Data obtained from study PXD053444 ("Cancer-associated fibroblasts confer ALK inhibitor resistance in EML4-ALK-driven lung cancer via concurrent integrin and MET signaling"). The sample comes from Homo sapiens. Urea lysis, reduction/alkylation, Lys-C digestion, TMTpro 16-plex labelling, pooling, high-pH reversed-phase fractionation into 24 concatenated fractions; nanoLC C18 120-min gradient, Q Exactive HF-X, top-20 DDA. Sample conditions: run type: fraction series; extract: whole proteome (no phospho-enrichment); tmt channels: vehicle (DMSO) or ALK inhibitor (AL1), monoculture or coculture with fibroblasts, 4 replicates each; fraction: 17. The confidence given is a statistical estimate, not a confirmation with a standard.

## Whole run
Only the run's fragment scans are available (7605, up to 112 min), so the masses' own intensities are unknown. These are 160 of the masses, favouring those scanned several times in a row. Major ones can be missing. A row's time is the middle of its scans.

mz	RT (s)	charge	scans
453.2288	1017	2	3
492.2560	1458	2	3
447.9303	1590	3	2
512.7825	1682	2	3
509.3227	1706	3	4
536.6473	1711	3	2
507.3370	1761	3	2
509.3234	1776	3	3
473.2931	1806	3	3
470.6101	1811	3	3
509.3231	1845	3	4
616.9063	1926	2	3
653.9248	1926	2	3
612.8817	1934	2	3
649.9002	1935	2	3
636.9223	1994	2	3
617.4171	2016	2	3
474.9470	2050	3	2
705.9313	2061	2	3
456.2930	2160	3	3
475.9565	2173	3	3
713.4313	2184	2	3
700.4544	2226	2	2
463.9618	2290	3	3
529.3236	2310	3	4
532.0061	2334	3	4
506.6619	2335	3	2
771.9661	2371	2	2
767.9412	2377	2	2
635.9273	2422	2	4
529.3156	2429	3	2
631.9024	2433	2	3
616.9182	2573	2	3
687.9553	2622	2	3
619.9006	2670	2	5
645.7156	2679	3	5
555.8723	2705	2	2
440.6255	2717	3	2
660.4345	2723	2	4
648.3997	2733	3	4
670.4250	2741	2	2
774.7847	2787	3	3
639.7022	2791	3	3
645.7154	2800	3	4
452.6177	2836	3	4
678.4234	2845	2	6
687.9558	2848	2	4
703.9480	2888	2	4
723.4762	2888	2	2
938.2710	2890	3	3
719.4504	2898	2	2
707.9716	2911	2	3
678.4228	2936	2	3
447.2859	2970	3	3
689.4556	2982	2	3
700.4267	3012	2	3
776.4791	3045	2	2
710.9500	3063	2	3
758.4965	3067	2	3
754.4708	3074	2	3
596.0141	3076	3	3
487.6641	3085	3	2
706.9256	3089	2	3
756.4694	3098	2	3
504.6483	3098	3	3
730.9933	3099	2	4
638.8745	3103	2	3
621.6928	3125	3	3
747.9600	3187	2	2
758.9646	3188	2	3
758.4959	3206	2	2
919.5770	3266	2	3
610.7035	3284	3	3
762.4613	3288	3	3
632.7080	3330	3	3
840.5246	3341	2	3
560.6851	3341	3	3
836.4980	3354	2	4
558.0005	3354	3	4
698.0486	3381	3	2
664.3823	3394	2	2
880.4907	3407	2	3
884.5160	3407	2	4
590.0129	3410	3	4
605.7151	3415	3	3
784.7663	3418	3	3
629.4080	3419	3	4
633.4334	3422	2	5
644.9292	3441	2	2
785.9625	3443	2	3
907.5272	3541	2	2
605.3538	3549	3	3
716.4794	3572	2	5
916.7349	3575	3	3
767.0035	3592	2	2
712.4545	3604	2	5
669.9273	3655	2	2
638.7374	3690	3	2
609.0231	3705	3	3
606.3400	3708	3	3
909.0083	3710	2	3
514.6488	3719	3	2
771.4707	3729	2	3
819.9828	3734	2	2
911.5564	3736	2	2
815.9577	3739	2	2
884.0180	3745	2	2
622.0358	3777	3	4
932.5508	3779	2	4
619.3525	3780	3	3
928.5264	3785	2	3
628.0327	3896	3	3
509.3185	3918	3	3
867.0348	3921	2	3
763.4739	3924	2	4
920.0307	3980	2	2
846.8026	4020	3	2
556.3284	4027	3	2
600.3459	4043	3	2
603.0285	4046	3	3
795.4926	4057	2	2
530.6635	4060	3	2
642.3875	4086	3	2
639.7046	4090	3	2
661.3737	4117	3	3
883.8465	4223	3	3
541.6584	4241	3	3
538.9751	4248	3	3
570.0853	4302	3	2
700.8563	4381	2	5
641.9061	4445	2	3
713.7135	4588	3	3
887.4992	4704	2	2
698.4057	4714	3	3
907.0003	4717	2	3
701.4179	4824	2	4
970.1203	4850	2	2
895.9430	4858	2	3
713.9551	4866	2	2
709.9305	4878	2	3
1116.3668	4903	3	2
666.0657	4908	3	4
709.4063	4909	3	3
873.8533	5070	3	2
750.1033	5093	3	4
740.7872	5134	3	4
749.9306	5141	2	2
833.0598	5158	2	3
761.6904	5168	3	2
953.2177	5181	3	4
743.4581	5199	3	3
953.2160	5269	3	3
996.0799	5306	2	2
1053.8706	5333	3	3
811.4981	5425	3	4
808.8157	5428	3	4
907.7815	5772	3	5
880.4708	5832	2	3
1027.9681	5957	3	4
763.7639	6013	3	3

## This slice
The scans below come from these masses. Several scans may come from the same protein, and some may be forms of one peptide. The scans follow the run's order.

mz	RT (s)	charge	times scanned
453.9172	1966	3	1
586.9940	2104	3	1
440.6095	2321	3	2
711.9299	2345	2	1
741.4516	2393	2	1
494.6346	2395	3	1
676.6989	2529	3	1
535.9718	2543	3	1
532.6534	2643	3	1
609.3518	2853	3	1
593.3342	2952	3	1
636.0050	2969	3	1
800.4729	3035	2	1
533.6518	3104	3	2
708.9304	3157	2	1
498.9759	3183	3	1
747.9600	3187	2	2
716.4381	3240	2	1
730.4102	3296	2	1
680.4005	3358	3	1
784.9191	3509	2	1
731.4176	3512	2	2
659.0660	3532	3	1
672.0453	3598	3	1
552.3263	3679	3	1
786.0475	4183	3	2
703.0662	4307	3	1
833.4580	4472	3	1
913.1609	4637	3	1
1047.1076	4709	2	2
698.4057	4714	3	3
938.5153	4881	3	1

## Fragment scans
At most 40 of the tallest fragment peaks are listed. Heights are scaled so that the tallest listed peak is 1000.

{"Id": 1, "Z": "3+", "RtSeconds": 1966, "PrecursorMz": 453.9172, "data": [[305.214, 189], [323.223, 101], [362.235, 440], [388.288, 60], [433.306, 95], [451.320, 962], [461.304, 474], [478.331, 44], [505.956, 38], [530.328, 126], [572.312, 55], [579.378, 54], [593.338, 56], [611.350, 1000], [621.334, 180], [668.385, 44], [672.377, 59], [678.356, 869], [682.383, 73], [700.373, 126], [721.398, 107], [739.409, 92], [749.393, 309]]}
Assignments: 451.320 is y(1)+, 611.350 is y(2)+, 682.383 is y(3)+, 739.409 is y(4)+, 362.235 is b(1)+, 461.304 is b(2)+, 621.334 is b(3)+, 678.356 is b(4)+, 749.393 is b(5)+, 721.398 is y(4)-H2O+, 433.306 is a(2)+, 593.338 is a(3)+, 305.214 is whole tag
Possible peptides: {"[TMTpro]-GVC[Carbamidomethyl]GAC[Carbamidomethyl]K[TMTpro]": 0.99}

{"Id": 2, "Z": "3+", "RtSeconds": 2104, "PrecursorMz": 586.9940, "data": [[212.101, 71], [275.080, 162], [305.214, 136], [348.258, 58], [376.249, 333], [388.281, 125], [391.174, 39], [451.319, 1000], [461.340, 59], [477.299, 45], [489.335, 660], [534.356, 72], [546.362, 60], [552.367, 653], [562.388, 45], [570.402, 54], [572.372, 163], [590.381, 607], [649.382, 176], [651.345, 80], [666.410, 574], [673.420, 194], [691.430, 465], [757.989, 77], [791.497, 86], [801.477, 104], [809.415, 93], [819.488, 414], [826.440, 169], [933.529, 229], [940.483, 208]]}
Assignments: 451.319 is y(1)+, 552.367 is y(2)+, 666.410 is y(3)+, 826.440 is y(4)+, 940.483 is y(5)+, 376.249 is b(1)+, 489.335 is b(2)+, 590.381 is b(3)+, 691.430 is b(4)+, 819.488 is b(5)+, 933.529 is b(6)+, 534.356 is y(2)-H2O+, 649.382 is y(3)-NH3+, 809.415 is y(4)-NH3+, 572.372 is b(3)-H2O+, 673.420 is b(4)-H2O+, 801.477 is b(5)-H2O+, 348.258 is a(1)+, 461.340 is a(2)+, 562.388 is a(3)+, 791.497 is a(5)+, 275.080 is int. NC[Carbamidomethyl], 305.214 is whole tag
Possible peptides: {"[TMTpro]-AITTQNC[Carbamidomethyl]NTK[TMTpro]": 0.99}

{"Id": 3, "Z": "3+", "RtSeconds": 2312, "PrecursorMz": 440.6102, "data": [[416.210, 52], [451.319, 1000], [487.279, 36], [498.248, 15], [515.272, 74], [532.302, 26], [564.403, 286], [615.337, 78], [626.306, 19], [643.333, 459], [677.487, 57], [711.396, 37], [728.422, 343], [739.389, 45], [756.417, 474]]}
Assignments: 451.319 is y(1)+, 564.403 is y(2)+, 677.487 is y(3)+, 416.210 is b(3)+, 515.272 is b(4)+, 643.333 is b(5)+, 756.417 is b(6)+, 498.248 is b(4)-NH3+, 626.306 is b(5)-NH3+, 739.389 is b(6)-NH3+, 487.279 is a(4)+, 615.337 is a(5)+, 728.422 is a(6)+
Possible peptides: {"C[Carbamidomethyl]VRVQLIK[TMTpro]": 0.99}

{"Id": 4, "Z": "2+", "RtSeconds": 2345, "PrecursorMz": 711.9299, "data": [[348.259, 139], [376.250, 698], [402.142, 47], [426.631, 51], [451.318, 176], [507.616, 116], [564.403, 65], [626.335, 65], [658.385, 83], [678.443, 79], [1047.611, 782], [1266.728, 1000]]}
Assignments: 451.318 is y(1)+, 564.403 is y(2)+, 678.443 is y(3)+, 1047.611 is y(7)+, 376.250 is b(1)+, 658.385 is b(4)+, 348.259 is a(1)+
Possible peptides: {"[TMTpro]-APNASNLK[TMTpro]": 0.90}

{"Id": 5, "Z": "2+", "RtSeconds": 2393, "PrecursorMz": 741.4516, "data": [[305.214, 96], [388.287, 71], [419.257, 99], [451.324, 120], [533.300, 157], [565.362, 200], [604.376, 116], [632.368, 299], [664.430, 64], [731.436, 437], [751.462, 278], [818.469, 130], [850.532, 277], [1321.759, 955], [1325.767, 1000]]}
Assignments: 451.324 is y(1)+, 565.362 is y(2)+, 664.430 is y(3)+, 751.462 is y(4)+, 850.532 is y(5)+, 419.257 is b(1)+, 533.300 is b(2)+, 632.368 is b(3)+, 731.436 is b(4)+, 818.469 is b(5)+, 604.376 is a(3)+, 305.214 is whole tag
Possible peptides: {"[TMTpro]-NNVVSVNK[TMTpro]": 0.99}

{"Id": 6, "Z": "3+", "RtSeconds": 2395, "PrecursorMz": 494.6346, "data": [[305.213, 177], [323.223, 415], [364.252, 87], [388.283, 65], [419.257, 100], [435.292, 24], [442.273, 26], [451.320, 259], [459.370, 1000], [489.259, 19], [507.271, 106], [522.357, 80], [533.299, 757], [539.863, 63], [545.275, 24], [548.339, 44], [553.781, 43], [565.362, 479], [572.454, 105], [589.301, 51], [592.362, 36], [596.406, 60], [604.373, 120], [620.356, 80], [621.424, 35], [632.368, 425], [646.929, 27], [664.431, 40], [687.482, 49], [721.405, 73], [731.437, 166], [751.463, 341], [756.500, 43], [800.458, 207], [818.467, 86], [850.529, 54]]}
Same neutral mass as scan 5, at another charge and at about the same time. Recurring here: scan 5's b(3)+, b(4)+, b(5)+, y(1)+, y(2)+, y(3)+, y(4)+ and y(5)+.
Assignments: 451.320 is y(1)+, 565.362 is y(2)+, 664.431 is y(3)+, 751.463 is y(4)+, 850.529 is y(5)+, 419.257 is b(1)+, 533.299 is b(2)+, 632.368 is b(3)+, 731.437 is b(4)+, 818.467 is b(5)+, 548.339 is y(2)-NH3+, 800.458 is b(5)-H2O+, 604.373 is a(3)+, 305.213 is whole tag
Possible peptides: {"[TMTpro]-NNVVSVNK[TMTpro]": 0.99}

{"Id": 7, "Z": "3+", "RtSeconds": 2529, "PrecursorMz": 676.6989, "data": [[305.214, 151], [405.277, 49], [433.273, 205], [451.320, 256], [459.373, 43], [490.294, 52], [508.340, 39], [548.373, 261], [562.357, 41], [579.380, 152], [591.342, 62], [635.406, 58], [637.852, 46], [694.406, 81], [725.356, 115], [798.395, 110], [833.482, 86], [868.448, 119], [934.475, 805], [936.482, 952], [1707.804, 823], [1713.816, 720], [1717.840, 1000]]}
Assignments: 451.320 is y(1)+, 579.380 is y(2)+, 694.406 is y(3)+, 433.273 is b(1)+, 490.294 is b(2)+, 591.342 is b(3)+, 868.448 is b(6)+, 725.356 is b(10)++, 562.357 is y(2)-NH3+, 833.482 is y(4)-NH3+, 405.277 is a(1)+, 305.214 is whole tag
Possible peptides: {"[TMTpro]-QGTYGGYFRDQK[TMTpro]": 0.99}

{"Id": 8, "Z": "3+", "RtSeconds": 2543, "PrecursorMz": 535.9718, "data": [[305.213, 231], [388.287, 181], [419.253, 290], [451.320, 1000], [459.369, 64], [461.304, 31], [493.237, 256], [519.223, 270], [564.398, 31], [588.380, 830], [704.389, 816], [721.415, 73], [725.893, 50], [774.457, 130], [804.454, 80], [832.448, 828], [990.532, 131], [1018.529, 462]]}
Assignments: 451.320 is y(1)+, 588.380 is y(2)+, 774.457 is y(3)+, 419.253 is b(1)+, 704.389 is b(4)+, 832.448 is b(5)+, 1018.529 is b(6)+, 804.454 is a(5)+, 990.532 is a(6)+, 305.213 is whole tag
Possible peptides: {"[TMTpro]-NLGDQWHK[TMTpro]": 0.85}

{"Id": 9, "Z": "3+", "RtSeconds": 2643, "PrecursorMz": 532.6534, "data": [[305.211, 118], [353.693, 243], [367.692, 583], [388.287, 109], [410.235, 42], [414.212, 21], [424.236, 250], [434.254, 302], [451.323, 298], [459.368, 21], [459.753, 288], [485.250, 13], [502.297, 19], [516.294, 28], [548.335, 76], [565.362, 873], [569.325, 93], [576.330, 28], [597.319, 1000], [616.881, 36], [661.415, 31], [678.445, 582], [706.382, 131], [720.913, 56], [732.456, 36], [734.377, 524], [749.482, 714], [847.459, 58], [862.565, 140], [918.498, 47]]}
Assignments: 451.323 is y(1)+, 565.362 is y(2)+, 678.445 is y(3)+, 749.482 is y(4)+, 862.565 is y(5)+, 434.254 is b(1)+, 597.319 is b(2)+, 734.377 is b(3)+, 367.692 is b(3)++, 847.459 is b(4)+, 424.236 is b(4)++, 918.498 is b(5)+, 459.753 is b(5)++, 516.294 is b(6)++, 548.335 is y(2)-NH3+, 661.415 is y(3)-NH3+, 732.456 is y(4)-NH3+, 569.325 is a(2)+, 706.382 is a(3)+, 414.212 is int. YHL, 485.250 is int. YHLA, 305.211 is whole tag
Possible peptides: {"[TMTpro]-EYHLAINK[TMTpro]": 0.99}

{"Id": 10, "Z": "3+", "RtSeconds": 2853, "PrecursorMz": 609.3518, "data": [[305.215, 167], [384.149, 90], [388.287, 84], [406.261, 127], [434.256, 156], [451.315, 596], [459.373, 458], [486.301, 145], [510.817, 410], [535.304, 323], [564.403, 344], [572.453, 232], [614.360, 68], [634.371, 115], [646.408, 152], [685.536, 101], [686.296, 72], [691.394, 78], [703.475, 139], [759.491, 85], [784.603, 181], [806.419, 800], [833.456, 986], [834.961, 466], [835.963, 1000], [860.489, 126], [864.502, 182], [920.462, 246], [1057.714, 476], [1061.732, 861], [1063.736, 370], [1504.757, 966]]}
Assignments: 451.315 is y(1)+, 564.403 is y(2)+, 510.817 is y(5)++, 406.261 is b(1)+, 535.304 is b(2)+, 634.371 is b(3)+, 691.394 is b(4)+, 806.419 is b(5)+, 920.462 is b(6)+, 703.475 is y(3)-NH3+, 305.215 is whole tag
Possible peptides: {"[TMTpro]-TEVGDNWRLK[TMTpro]": 0.99}

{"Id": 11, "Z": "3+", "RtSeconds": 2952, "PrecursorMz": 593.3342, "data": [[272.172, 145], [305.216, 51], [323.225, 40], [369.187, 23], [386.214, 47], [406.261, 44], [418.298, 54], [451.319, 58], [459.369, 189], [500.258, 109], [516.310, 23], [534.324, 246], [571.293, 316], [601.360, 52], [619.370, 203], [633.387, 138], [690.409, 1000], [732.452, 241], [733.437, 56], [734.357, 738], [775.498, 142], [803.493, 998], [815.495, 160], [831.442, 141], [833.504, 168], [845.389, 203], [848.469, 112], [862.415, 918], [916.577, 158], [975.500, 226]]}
Assignments: 272.172 is y(2)+, 386.214 is y(3)+, 500.258 is y(4)+, 571.293 is y(5)+, 734.357 is y(6)+, 862.415 is y(7)+, 975.500 is y(8)+, 406.261 is b(1)+, 534.324 is b(2)+, 633.387 is b(3)+, 690.409 is b(4)+, 803.493 is b(5)+, 916.577 is b(6)+, 369.187 is y(3)-NH3+, 845.389 is y(7)-NH3+, 516.310 is b(2)-H2O+, 775.498 is a(5)+, 305.216 is whole tag
Possible peptides: {"[TMTpro]-TQVGLIQYANNPR": 0.99}

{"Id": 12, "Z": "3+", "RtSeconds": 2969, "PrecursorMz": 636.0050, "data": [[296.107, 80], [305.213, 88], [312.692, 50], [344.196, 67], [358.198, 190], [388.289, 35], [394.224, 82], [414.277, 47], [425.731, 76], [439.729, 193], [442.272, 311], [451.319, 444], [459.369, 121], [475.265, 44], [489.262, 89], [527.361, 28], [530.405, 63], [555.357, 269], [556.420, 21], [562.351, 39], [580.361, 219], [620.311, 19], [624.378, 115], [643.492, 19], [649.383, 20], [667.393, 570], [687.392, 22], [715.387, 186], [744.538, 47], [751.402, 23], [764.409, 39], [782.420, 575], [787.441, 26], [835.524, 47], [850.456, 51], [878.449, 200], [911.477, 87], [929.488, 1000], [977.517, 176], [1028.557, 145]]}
Assignments: 451.319 is y(1)+, 580.361 is y(2)+, 667.393 is y(3)+, 782.420 is y(4)+, 929.488 is y(5)+, 1028.557 is y(6)+, 442.272 is b(1)+, 555.357 is b(2)+, 715.387 is b(3)+, 358.198 is b(3)++, 878.449 is b(4)+, 439.729 is b(4)++, 977.517 is b(5)+, 489.262 is b(5)++, 620.311 is b(7)++, 562.351 is y(2)-H2O+, 649.383 is y(3)-H2O+, 764.409 is y(4)-H2O+, 911.477 is y(5)-H2O+, 414.277 is a(1)+, 527.361 is a(2)+, 687.392 is a(3)+, 850.456 is a(4)+, 305.213 is whole tag
Possible peptides: {"[TMTpro]-HLC[Carbamidomethyl]YVFDSEK[TMTpro]": 0.99}

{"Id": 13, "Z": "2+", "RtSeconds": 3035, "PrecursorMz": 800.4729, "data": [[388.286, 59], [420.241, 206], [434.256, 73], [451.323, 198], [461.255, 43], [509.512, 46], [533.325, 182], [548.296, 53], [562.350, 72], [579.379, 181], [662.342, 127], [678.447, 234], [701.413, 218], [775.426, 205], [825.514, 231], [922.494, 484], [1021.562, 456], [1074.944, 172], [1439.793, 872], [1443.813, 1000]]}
Assignments: 451.323 is y(1)+, 579.379 is y(2)+, 678.447 is y(3)+, 825.514 is y(4)+, 420.241 is b(1)+, 548.296 is b(2)+, 662.342 is b(3)+, 775.426 is b(4)+, 922.494 is b(5)+, 1021.562 is b(6)+, 562.350 is y(2)-NH3+
Possible peptides: {"[TMTpro]-DQNIFVQK[TMTpro]": 0.99}

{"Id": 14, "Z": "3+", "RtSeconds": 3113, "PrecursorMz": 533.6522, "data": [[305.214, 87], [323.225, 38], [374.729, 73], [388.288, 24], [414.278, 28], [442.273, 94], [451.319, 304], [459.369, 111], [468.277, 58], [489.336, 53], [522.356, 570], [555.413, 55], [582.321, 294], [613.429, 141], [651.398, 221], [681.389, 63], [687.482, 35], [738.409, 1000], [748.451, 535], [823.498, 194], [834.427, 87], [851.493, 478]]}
Assignments: 451.319 is y(1)+, 522.356 is y(2)+, 651.398 is y(3)+, 748.451 is y(4)+, 374.729 is y(4)++, 468.277 is b(1)+, 582.321 is b(2)+, 681.389 is b(3)+, 738.409 is b(4)+, 851.493 is b(5)+, 823.498 is a(5)+, 305.214 is whole tag
Possible peptides: {"[TMTpro]-YNVGLPEAK[TMTpro]": 0.99}

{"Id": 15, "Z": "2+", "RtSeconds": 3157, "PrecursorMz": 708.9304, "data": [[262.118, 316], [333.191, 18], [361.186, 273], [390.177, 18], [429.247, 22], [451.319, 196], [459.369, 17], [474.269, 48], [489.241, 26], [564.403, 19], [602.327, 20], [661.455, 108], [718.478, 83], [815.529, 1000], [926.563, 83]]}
Assignments: 451.319 is y(1)+, 564.403 is y(2)+, 661.455 is y(3)+, 718.478 is y(4)+, 815.529 is y(5)+, 262.118 is b(2)+, 361.186 is b(3)+, 474.269 is b(4)+, 602.327 is b(5)+, 926.563 is y(6)-NH3+, 333.191 is a(3)+
Possible peptides: {"FNVIQPGPIK[TMTpro]": 0.99}

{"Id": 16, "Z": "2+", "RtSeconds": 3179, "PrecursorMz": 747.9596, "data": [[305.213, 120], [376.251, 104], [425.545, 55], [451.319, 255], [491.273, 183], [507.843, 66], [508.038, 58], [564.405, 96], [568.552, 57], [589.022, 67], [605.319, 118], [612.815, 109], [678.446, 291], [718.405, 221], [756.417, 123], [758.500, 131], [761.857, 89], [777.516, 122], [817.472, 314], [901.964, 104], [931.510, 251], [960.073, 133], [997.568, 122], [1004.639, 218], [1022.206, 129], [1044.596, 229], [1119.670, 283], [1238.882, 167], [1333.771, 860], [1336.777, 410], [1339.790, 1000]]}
Assignments: 451.319 is y(1)+, 564.405 is y(2)+, 678.446 is y(3)+, 777.516 is y(4)+, 1004.639 is y(6)+, 1119.670 is y(7)+, 376.251 is b(1)+, 491.273 is b(2)+, 605.319 is b(3)+, 718.405 is b(4)+, 817.472 is b(5)+, 931.510 is b(6)+, 1044.596 is b(7)+, 305.213 is whole tag
Possible peptides: {"[TMTpro]-ADNLVNLK[TMTpro]": 0.99}

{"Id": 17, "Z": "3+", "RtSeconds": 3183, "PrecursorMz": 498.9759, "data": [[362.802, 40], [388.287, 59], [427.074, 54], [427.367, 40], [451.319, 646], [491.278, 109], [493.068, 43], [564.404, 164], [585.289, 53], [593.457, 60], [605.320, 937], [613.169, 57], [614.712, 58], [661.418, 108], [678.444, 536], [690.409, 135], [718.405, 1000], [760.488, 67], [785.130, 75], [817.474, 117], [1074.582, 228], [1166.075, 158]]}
The same neutral mass as scan 16, in a different charge state and at about the same time. Recurring here: that scan's b(2)+, b(3)+, b(4)+, b(5)+, y(1)+, y(2)+ and y(3)+.
Assignments: 451.319 is y(1)+, 564.404 is y(2)+, 678.444 is y(3)+, 491.278 is b(2)+, 605.320 is b(3)+, 718.405 is b(4)+, 817.474 is b(5)+, 661.418 is y(3)-NH3+, 760.488 is y(4)-NH3+, 690.409 is a(4)+
Possible peptides: {"[TMTpro]-ADNLVNLK[TMTpro]": 0.99}

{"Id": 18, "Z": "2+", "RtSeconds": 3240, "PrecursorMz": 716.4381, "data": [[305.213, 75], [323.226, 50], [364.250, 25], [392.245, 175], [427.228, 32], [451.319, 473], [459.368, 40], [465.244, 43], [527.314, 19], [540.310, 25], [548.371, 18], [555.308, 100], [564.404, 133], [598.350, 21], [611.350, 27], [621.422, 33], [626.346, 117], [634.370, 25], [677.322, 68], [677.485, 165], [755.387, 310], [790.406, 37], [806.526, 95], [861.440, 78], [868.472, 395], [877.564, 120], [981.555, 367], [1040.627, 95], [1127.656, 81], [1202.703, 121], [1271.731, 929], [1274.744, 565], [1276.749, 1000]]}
Assignments: 451.319 is y(1)+, 564.404 is y(2)+, 677.485 is y(3)+, 806.526 is y(4)+, 877.564 is y(5)+, 1040.627 is y(6)+, 392.245 is b(1)+, 555.308 is b(2)+, 626.346 is b(3)+, 755.387 is b(4)+, 868.472 is b(5)+, 981.555 is b(6)+, 364.250 is a(1)+, 527.314 is a(2)+, 598.350 is a(3)+, 305.213 is whole tag
Possible peptides: {"[TMTpro]-SYAELIK[TMTpro]": 0.99}

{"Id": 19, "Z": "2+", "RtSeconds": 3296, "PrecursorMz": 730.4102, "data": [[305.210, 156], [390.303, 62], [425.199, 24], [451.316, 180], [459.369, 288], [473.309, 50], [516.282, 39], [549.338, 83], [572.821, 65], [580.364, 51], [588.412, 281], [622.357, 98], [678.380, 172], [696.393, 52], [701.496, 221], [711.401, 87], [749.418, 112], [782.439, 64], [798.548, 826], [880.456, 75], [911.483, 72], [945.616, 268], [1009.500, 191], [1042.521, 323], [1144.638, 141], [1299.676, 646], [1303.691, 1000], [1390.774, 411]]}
Assignments: 451.316 is y(1)+, 580.364 is y(2)+, 711.401 is y(3)+, 782.439 is y(4)+, 911.483 is y(5)+, 1042.521 is y(6)+, 549.338 is b(2)+, 678.380 is b(3)+, 749.418 is b(4)+, 880.456 is b(5)+, 1009.500 is b(6)+, 390.303 is a(1)+
Possible peptides: {"[TMTpro]-IMEAMEK[TMTpro]": 0.99}

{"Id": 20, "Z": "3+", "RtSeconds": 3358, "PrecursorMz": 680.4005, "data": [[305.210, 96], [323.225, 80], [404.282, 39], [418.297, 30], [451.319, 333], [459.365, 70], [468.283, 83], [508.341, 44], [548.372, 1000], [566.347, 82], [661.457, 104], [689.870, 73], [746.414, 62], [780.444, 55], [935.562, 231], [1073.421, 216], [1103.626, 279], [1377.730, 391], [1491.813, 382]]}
Assignments: 451.319 is y(1)+, 548.372 is y(2)+, 661.457 is y(3)+, 1103.626 is y(7)+, 404.282 is b(1)+, 935.562 is b(5)+, 468.283 is b(5)++, 1377.730 is b(9)+
Possible peptides: {"[TMTpro]-VRIFDSPEELPK[TMTpro] isolated at M+1": 0.90}

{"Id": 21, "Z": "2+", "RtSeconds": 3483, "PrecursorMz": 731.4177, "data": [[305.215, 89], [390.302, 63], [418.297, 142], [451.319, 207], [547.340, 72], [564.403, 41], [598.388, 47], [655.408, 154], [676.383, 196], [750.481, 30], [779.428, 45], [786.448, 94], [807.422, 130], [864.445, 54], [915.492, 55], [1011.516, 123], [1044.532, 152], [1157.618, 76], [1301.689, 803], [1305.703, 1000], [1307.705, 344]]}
Assignments: 451.319 is y(1)+, 598.388 is y(2)+, 655.408 is y(3)+, 786.448 is y(4)+, 915.492 is y(5)+, 1044.532 is y(6)+, 418.297 is b(1)+, 547.340 is b(2)+, 676.383 is b(3)+, 807.422 is b(4)+, 864.445 is b(5)+, 1011.516 is b(6)+, 390.302 is a(1)+, 779.428 is a(4)+, 305.215 is whole tag
Possible peptides: {"[TMTpro]-LEEMGFK[TMTpro]": 0.99}

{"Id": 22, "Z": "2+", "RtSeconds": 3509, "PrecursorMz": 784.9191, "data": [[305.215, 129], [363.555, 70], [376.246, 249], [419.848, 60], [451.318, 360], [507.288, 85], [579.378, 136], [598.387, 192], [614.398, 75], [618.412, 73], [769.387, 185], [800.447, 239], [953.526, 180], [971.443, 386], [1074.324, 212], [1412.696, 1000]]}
Assignments: 451.318 is y(1)+, 598.387 is y(2)+, 800.447 is y(4)+, 376.246 is b(1)+, 507.288 is b(2)+, 769.387 is b(4)+, 971.443 is b(6)+, 305.215 is whole tag
Possible peptides: {"[TMTpro]-AMFDSDFK[TMTpro]": 0.99}

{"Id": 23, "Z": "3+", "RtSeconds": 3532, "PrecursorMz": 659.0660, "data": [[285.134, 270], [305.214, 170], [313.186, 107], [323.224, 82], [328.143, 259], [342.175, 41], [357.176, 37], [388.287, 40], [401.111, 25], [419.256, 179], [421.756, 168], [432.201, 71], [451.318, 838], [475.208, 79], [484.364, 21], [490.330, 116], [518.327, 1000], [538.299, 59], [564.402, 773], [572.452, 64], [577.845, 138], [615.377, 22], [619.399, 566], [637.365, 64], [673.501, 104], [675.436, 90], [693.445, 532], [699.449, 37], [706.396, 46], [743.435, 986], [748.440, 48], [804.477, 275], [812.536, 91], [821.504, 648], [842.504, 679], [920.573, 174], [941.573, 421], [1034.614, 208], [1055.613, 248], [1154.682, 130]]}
Assignments: 451.318 is y(1)+, 564.402 is y(2)+, 693.445 is y(3)+, 821.504 is y(4)+, 920.573 is y(5)+, 1034.614 is y(6)+, 419.256 is b(1)+, 518.327 is b(2)+, 615.377 is b(3)+, 743.435 is b(4)+, 842.504 is b(5)+, 941.573 is b(6)+, 1055.613 is b(7)+, 1154.682 is b(8)+, 675.436 is y(3)-H2O+, 804.477 is y(4)-NH3+, 490.330 is a(2)+, 313.186 is int. VVN, 342.175 is int. NVQ, 357.176 is int. VQE, 538.299 is int. PQVVN, 637.365 is int. PQVVNV, 305.214 is whole tag
Possible peptides: {"[TMTpro]-NVPQVVNVQELK[TMTpro]": 0.99}

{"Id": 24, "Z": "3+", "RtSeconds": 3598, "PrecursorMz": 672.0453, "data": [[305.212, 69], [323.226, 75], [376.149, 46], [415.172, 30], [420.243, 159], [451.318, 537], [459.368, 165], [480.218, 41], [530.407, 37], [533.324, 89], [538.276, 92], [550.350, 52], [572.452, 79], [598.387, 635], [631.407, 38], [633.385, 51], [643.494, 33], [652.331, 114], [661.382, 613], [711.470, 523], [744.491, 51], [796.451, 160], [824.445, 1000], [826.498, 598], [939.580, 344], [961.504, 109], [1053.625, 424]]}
Assignments: 451.318 is y(1)+, 598.387 is y(2)+, 711.470 is y(3)+, 826.498 is y(4)+, 939.580 is y(5)+, 1053.625 is y(6)+, 420.243 is b(1)+, 533.324 is b(2)+, 661.382 is b(3)+, 824.445 is b(4)+, 961.504 is b(5)+, 538.276 is b(6)++, 652.331 is b(8)++, 633.385 is a(3)+, 796.451 is a(4)+, 415.172 is int. YHN, 480.218 is int. HNLD, 305.212 is whole tag
Possible peptides: {"[TMTpro]-DLQYHNLDLFK[TMTpro]": 0.99}

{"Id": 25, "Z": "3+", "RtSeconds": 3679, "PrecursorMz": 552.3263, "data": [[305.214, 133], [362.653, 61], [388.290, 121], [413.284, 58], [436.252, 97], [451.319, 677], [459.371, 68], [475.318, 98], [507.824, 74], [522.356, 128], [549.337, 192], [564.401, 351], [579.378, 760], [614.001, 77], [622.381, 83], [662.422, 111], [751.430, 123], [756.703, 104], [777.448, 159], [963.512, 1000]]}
Assignments: 451.319 is y(1)+, 522.356 is y(2)+, 579.378 is y(3)+, 436.252 is b(1)+, 549.337 is b(2)+, 662.422 is b(3)+, 777.448 is b(4)+, 963.512 is b(6)+, 305.214 is whole tag
Possible peptides: {"[TMTpro]-MLLDGEIGAK[TMTpro]": 0.99}

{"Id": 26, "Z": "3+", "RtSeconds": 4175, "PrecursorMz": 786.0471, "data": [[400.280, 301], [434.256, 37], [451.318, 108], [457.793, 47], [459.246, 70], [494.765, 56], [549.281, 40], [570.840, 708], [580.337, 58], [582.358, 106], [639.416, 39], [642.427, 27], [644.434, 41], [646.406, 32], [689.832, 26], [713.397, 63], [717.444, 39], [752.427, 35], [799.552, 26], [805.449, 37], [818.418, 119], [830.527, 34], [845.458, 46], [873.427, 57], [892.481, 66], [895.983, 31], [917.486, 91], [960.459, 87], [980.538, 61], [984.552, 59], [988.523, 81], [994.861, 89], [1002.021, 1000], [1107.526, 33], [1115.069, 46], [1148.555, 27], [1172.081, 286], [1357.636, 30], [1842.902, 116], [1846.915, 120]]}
Assignments: 451.318 is y(1)+, 582.358 is y(2)+, 713.397 is y(3)+, 873.427 is y(4)+, 960.459 is y(5)+, 1107.526 is y(6)+, 434.256 is b(1)+, 549.281 is b(2)+, 818.418 is b(5)+, 917.486 is b(6)+, 988.523 is b(7)+, 1148.555 is b(8)+
Possible peptides: {"[TMTpro]-EDPTAVAC[Carbamidomethyl]TFSC[Carbamidomethyl]MMK[TMTpro]": 0.99}

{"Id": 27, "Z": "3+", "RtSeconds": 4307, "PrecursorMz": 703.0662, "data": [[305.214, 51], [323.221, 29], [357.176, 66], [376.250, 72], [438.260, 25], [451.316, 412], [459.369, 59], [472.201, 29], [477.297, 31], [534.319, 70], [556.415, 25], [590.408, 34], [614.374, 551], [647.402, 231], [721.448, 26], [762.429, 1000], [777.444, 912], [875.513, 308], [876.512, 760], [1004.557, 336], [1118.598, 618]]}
Assignments: 451.316 is y(1)+, 777.444 is y(3)+, 876.512 is y(4)+, 376.250 is b(1)+, 477.297 is b(2)+, 534.319 is b(3)+, 647.402 is b(4)+, 762.429 is b(5)+, 875.513 is b(6)+, 1004.557 is b(7)+, 1118.598 is b(8)+, 357.176 is int. LEN, 472.201 is int. DLEN, 305.214 is whole tag
Possible peptides: {"[TMTpro]-ATGIDLENIVYYK[TMTpro]": 0.99}

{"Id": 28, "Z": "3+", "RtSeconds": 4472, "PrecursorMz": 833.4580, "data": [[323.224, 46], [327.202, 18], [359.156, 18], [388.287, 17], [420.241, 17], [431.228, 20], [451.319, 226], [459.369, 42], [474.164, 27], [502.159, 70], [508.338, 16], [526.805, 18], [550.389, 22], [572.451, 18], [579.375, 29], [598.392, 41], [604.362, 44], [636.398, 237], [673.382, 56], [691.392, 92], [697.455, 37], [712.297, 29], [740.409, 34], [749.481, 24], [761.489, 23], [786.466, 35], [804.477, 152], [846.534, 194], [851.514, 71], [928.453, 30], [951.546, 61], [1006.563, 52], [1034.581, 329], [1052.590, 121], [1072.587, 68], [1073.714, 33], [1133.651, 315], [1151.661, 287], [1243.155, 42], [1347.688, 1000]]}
Assignments: 451.319 is y(1)+, 579.375 is y(2)+, 636.398 is y(3)+, 749.481 is y(4)+, 846.534 is y(5)+, 1006.563 is y(6)+, 1347.688 is y(9)+, 420.241 is b(1)+, 604.362 is b(3)+, 691.392 is b(4)+, 804.477 is b(5)+, 951.546 is b(6)+, 1052.590 is b(7)+, 1151.661 is b(8)+, 673.382 is b(4)-H2O+, 786.466 is b(5)-H2O+, 1034.581 is b(7)-H2O+, 1133.651 is b(8)-H2O+, 502.159 is int. PEDC[Carbamidomethyl], 712.297 is int. PEDC[Carbamidomethyl]PI
Possible peptides: {"[TMTpro]-DALSLFTVPEDC[Carbamidomethyl]PIGQK[TMTpro]": 0.90}

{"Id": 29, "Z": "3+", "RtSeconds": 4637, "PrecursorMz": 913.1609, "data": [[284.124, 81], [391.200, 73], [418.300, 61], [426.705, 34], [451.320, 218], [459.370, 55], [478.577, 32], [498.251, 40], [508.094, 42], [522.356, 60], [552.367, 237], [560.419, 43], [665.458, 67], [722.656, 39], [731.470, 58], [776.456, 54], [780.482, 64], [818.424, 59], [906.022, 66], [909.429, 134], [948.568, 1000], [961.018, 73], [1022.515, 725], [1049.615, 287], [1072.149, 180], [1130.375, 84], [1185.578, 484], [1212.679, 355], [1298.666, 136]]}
Assignments: 451.320 is y(1)+, 552.367 is y(2)+, 665.458 is y(3)+, 780.482 is y(4)+, 948.568 is y(6)+, 1049.615 is y(7)+, 1212.679 is y(8)+, 418.300 is b(1)+, 909.429 is b(5)+, 1022.515 is b(6)+, 1185.578 is b(7)+, 1298.666 is b(8)+, 906.022 is y(13)-H2O++, 284.124 is int. PAD, 391.200 is int. YLN
Possible peptides: {"[TMTpro]-LSEDC[Carbamidomethyl]LYLNIYTPADLTK[TMTpro]": 0.99}

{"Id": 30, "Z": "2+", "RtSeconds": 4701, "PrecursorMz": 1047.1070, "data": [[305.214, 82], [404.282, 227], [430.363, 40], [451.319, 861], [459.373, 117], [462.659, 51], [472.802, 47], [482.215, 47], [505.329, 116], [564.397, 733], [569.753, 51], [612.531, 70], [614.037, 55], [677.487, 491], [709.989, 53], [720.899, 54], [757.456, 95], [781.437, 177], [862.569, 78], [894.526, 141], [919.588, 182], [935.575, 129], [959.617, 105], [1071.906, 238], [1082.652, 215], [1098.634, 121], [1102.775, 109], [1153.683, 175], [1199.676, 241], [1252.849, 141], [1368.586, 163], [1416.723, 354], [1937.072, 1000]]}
Assignments: 451.319 is y(1)+, 564.397 is y(2)+, 677.487 is y(3)+, 935.575 is y(5)+, 1098.634 is y(6)+, 1199.676 is y(7)+, 404.282 is b(1)+, 505.329 is b(2)+, 781.437 is b(4)+, 894.526 is b(5)+, 1416.723 is b(9)+, 305.214 is whole tag
Possible peptides: {"[TMTpro]-VTFELTYEELLK[TMTpro]": 0.99}

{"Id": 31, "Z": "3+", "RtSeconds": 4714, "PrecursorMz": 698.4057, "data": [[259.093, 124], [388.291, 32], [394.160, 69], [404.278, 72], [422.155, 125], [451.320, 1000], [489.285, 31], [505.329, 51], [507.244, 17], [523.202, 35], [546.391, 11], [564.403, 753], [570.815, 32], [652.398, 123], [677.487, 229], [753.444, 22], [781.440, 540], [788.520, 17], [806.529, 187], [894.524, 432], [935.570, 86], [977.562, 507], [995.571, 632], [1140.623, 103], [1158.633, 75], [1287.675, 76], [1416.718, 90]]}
The same neutral mass as scan 30, in a different charge state and at about the same time. Recurring here: that scan's b(2)+, b(4)+, b(5)+, b(9)+, y(1)+, y(2)+, y(3)+ and y(5)+.
Assignments: 451.320 is y(1)+, 564.403 is y(2)+, 677.487 is y(3)+, 806.529 is y(4)+, 935.570 is y(5)+, 404.278 is b(1)+, 505.329 is b(2)+, 652.398 is b(3)+, 781.440 is b(4)+, 894.524 is b(5)+, 995.571 is b(6)+, 1158.633 is b(7)+, 1287.675 is b(8)+, 1416.718 is b(9)+, 546.391 is y(2)-H2O+, 788.520 is y(4)-H2O+, 977.562 is b(6)-H2O+, 1140.623 is b(7)-H2O+, 753.444 is a(4)+, 259.093 is int. EE, 394.160 is int. TYE, 422.155 is int. YEE, 507.244 is int. ELTY, 523.202 is int. TYEE
Possible peptides: {"[TMTpro]-VTFELTYEELLK[TMTpro]": 0.99}

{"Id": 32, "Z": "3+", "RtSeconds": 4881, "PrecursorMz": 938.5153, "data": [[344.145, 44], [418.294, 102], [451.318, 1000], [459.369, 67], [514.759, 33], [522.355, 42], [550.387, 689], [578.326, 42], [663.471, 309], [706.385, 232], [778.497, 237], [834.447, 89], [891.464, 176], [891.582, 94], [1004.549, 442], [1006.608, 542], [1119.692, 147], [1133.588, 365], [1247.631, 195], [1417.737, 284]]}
Assignments: 451.318 is y(1)+, 550.387 is y(2)+, 663.471 is y(3)+, 778.497 is y(4)+, 891.582 is y(5)+, 1006.608 is y(6)+, 1119.692 is y(7)+, 418.294 is b(1)+, 578.326 is b(2)+, 706.385 is b(4)+, 834.447 is b(6)+, 891.464 is b(7)+, 1004.549 is b(8)+, 1133.588 is b(9)+, 1247.631 is b(10)+, 1417.737 is b(12)+, 344.145 is int. DLD
Possible peptides: {"[TMTpro]-LC[Carbamidomethyl]GAAGGLENGLNYIDLDLVK[TMTpro]": 0.99}

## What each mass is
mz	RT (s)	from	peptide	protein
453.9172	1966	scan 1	[TMTpro]-GVC[Carbamidomethyl]GAC[Carbamidomethyl]K[TMTpro]	PXN
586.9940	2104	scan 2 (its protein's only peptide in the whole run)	[TMTpro]-AITTQNC[Carbamidomethyl]NTK[TMTpro]	SMAD2 (rests on one peptide)
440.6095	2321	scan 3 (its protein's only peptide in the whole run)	C[Carbamidomethyl]VRVQLIK[TMTpro]	RPS23 (rests on one peptide)
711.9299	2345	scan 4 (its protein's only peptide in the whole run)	[TMTpro]-APNASNLK[TMTpro]	NFKB1 (rests on one peptide)
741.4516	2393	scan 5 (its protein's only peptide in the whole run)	[TMTpro]-NNVVSVNK[TMTpro]	TGFBI (rests on one peptide)
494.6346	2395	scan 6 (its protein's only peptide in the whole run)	[TMTpro]-NNVVSVNK[TMTpro]	TGFBI (rests on one peptide)
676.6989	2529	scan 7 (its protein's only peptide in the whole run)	[TMTpro]-QGTYGGYFRDQK[TMTpro]	EIF3CL (or a close relative) (rests on one peptide)
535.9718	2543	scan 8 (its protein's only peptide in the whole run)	[TMTpro]-NLGDQWHK[TMTpro]	RPIA (rests on one peptide)
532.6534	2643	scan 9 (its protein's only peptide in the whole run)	[TMTpro]-EYHLAINK[TMTpro]	GALM (rests on one peptide)
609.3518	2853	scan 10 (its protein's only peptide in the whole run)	[TMTpro]-TEVGDNWRLK[TMTpro]	HOOK3 (rests on one peptide)
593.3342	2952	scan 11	[TMTpro]-TQVGLIQYANNPR	ITGA2
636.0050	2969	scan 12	[TMTpro]-HLC[Carbamidomethyl]YVFDSEK[TMTpro]	GULP1
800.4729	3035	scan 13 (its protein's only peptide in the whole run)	[TMTpro]-DQNIFVQK[TMTpro]	BLVRA (rests on one peptide)
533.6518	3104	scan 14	[TMTpro]-YNVGLPEAK[TMTpro]	ITGA2
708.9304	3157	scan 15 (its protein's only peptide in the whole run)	FNVIQPGPIK[TMTpro]	DECR1 (rests on one peptide)
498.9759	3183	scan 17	[TMTpro]-ADNLVNLK[TMTpro]	ITGA2
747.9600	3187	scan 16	[TMTpro]-ADNLVNLK[TMTpro]	ITGA2
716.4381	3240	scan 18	[TMTpro]-SYAELIK[TMTpro]	USP15
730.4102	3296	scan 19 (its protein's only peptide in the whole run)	[TMTpro]-IMEAMEK[TMTpro]	PIN4 (rests on one peptide)
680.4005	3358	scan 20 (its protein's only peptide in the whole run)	[TMTpro]-VRIFDSPEELPK[TMTpro] isolated at M+1	NUP214 (rests on one peptide)
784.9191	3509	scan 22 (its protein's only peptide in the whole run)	[TMTpro]-AMFDSDFK[TMTpro]	PCID2 (rests on one peptide)
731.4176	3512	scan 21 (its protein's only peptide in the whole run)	[TMTpro]-LEEMGFK[TMTpro]	SEPTIN11 (or a close relative) (rests on one peptide)
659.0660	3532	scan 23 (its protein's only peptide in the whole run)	[TMTpro]-NVPQVVNVQELK[TMTpro]	NUP214 (rests on one peptide)
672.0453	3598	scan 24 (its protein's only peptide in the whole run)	[TMTpro]-DLQYHNLDLFK[TMTpro]	FASTKD2 (rests on one peptide)
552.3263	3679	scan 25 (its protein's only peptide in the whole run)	[TMTpro]-MLLDGEIGAK[TMTpro]	AASS (rests on one peptide)
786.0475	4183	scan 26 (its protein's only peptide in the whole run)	[TMTpro]-EDPTAVAC[Carbamidomethyl]TFSC[Carbamidomethyl]MMK[TMTpro]	COPG1 (rests on one peptide)
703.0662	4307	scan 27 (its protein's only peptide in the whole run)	[TMTpro]-ATGIDLENIVYYK[TMTpro]	MICAL3 (or a close relative) (rests on one peptide)
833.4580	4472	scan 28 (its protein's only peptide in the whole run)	[TMTpro]-DALSLFTVPEDC[Carbamidomethyl]PIGQK[TMTpro]	AMPD3 (rests on one peptide)
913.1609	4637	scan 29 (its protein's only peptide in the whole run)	[TMTpro]-LSEDC[Carbamidomethyl]LYLNIYTPADLTK[TMTpro]	CES1 (or a close relative) (rests on one peptide)
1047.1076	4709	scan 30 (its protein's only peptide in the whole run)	[TMTpro]-VTFELTYEELLK[TMTpro]	ITIH3 (rests on one peptide)
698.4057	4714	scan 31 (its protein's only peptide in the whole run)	[TMTpro]-VTFELTYEELLK[TMTpro]	ITIH3 (rests on one peptide)
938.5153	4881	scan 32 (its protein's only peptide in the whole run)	[TMTpro]-LC[Carbamidomethyl]GAAGGLENGLNYIDLDLVK[TMTpro]	IRS1 (rests on one peptide)

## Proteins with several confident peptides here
- Scans 11, 14, 16 and 17: 3 peptides of Integrin alpha-2 (ITGA2, P17301). These scans cover residues 30-38, 209-221 and 922-929 of its 1181 residues.
- Scans 20 and 23: 2 peptides of Nuclear pore complex protein Nup214 (NUP214, P35658). These scans cover residues 25-36 and 1118-1129 of its 2090 residues.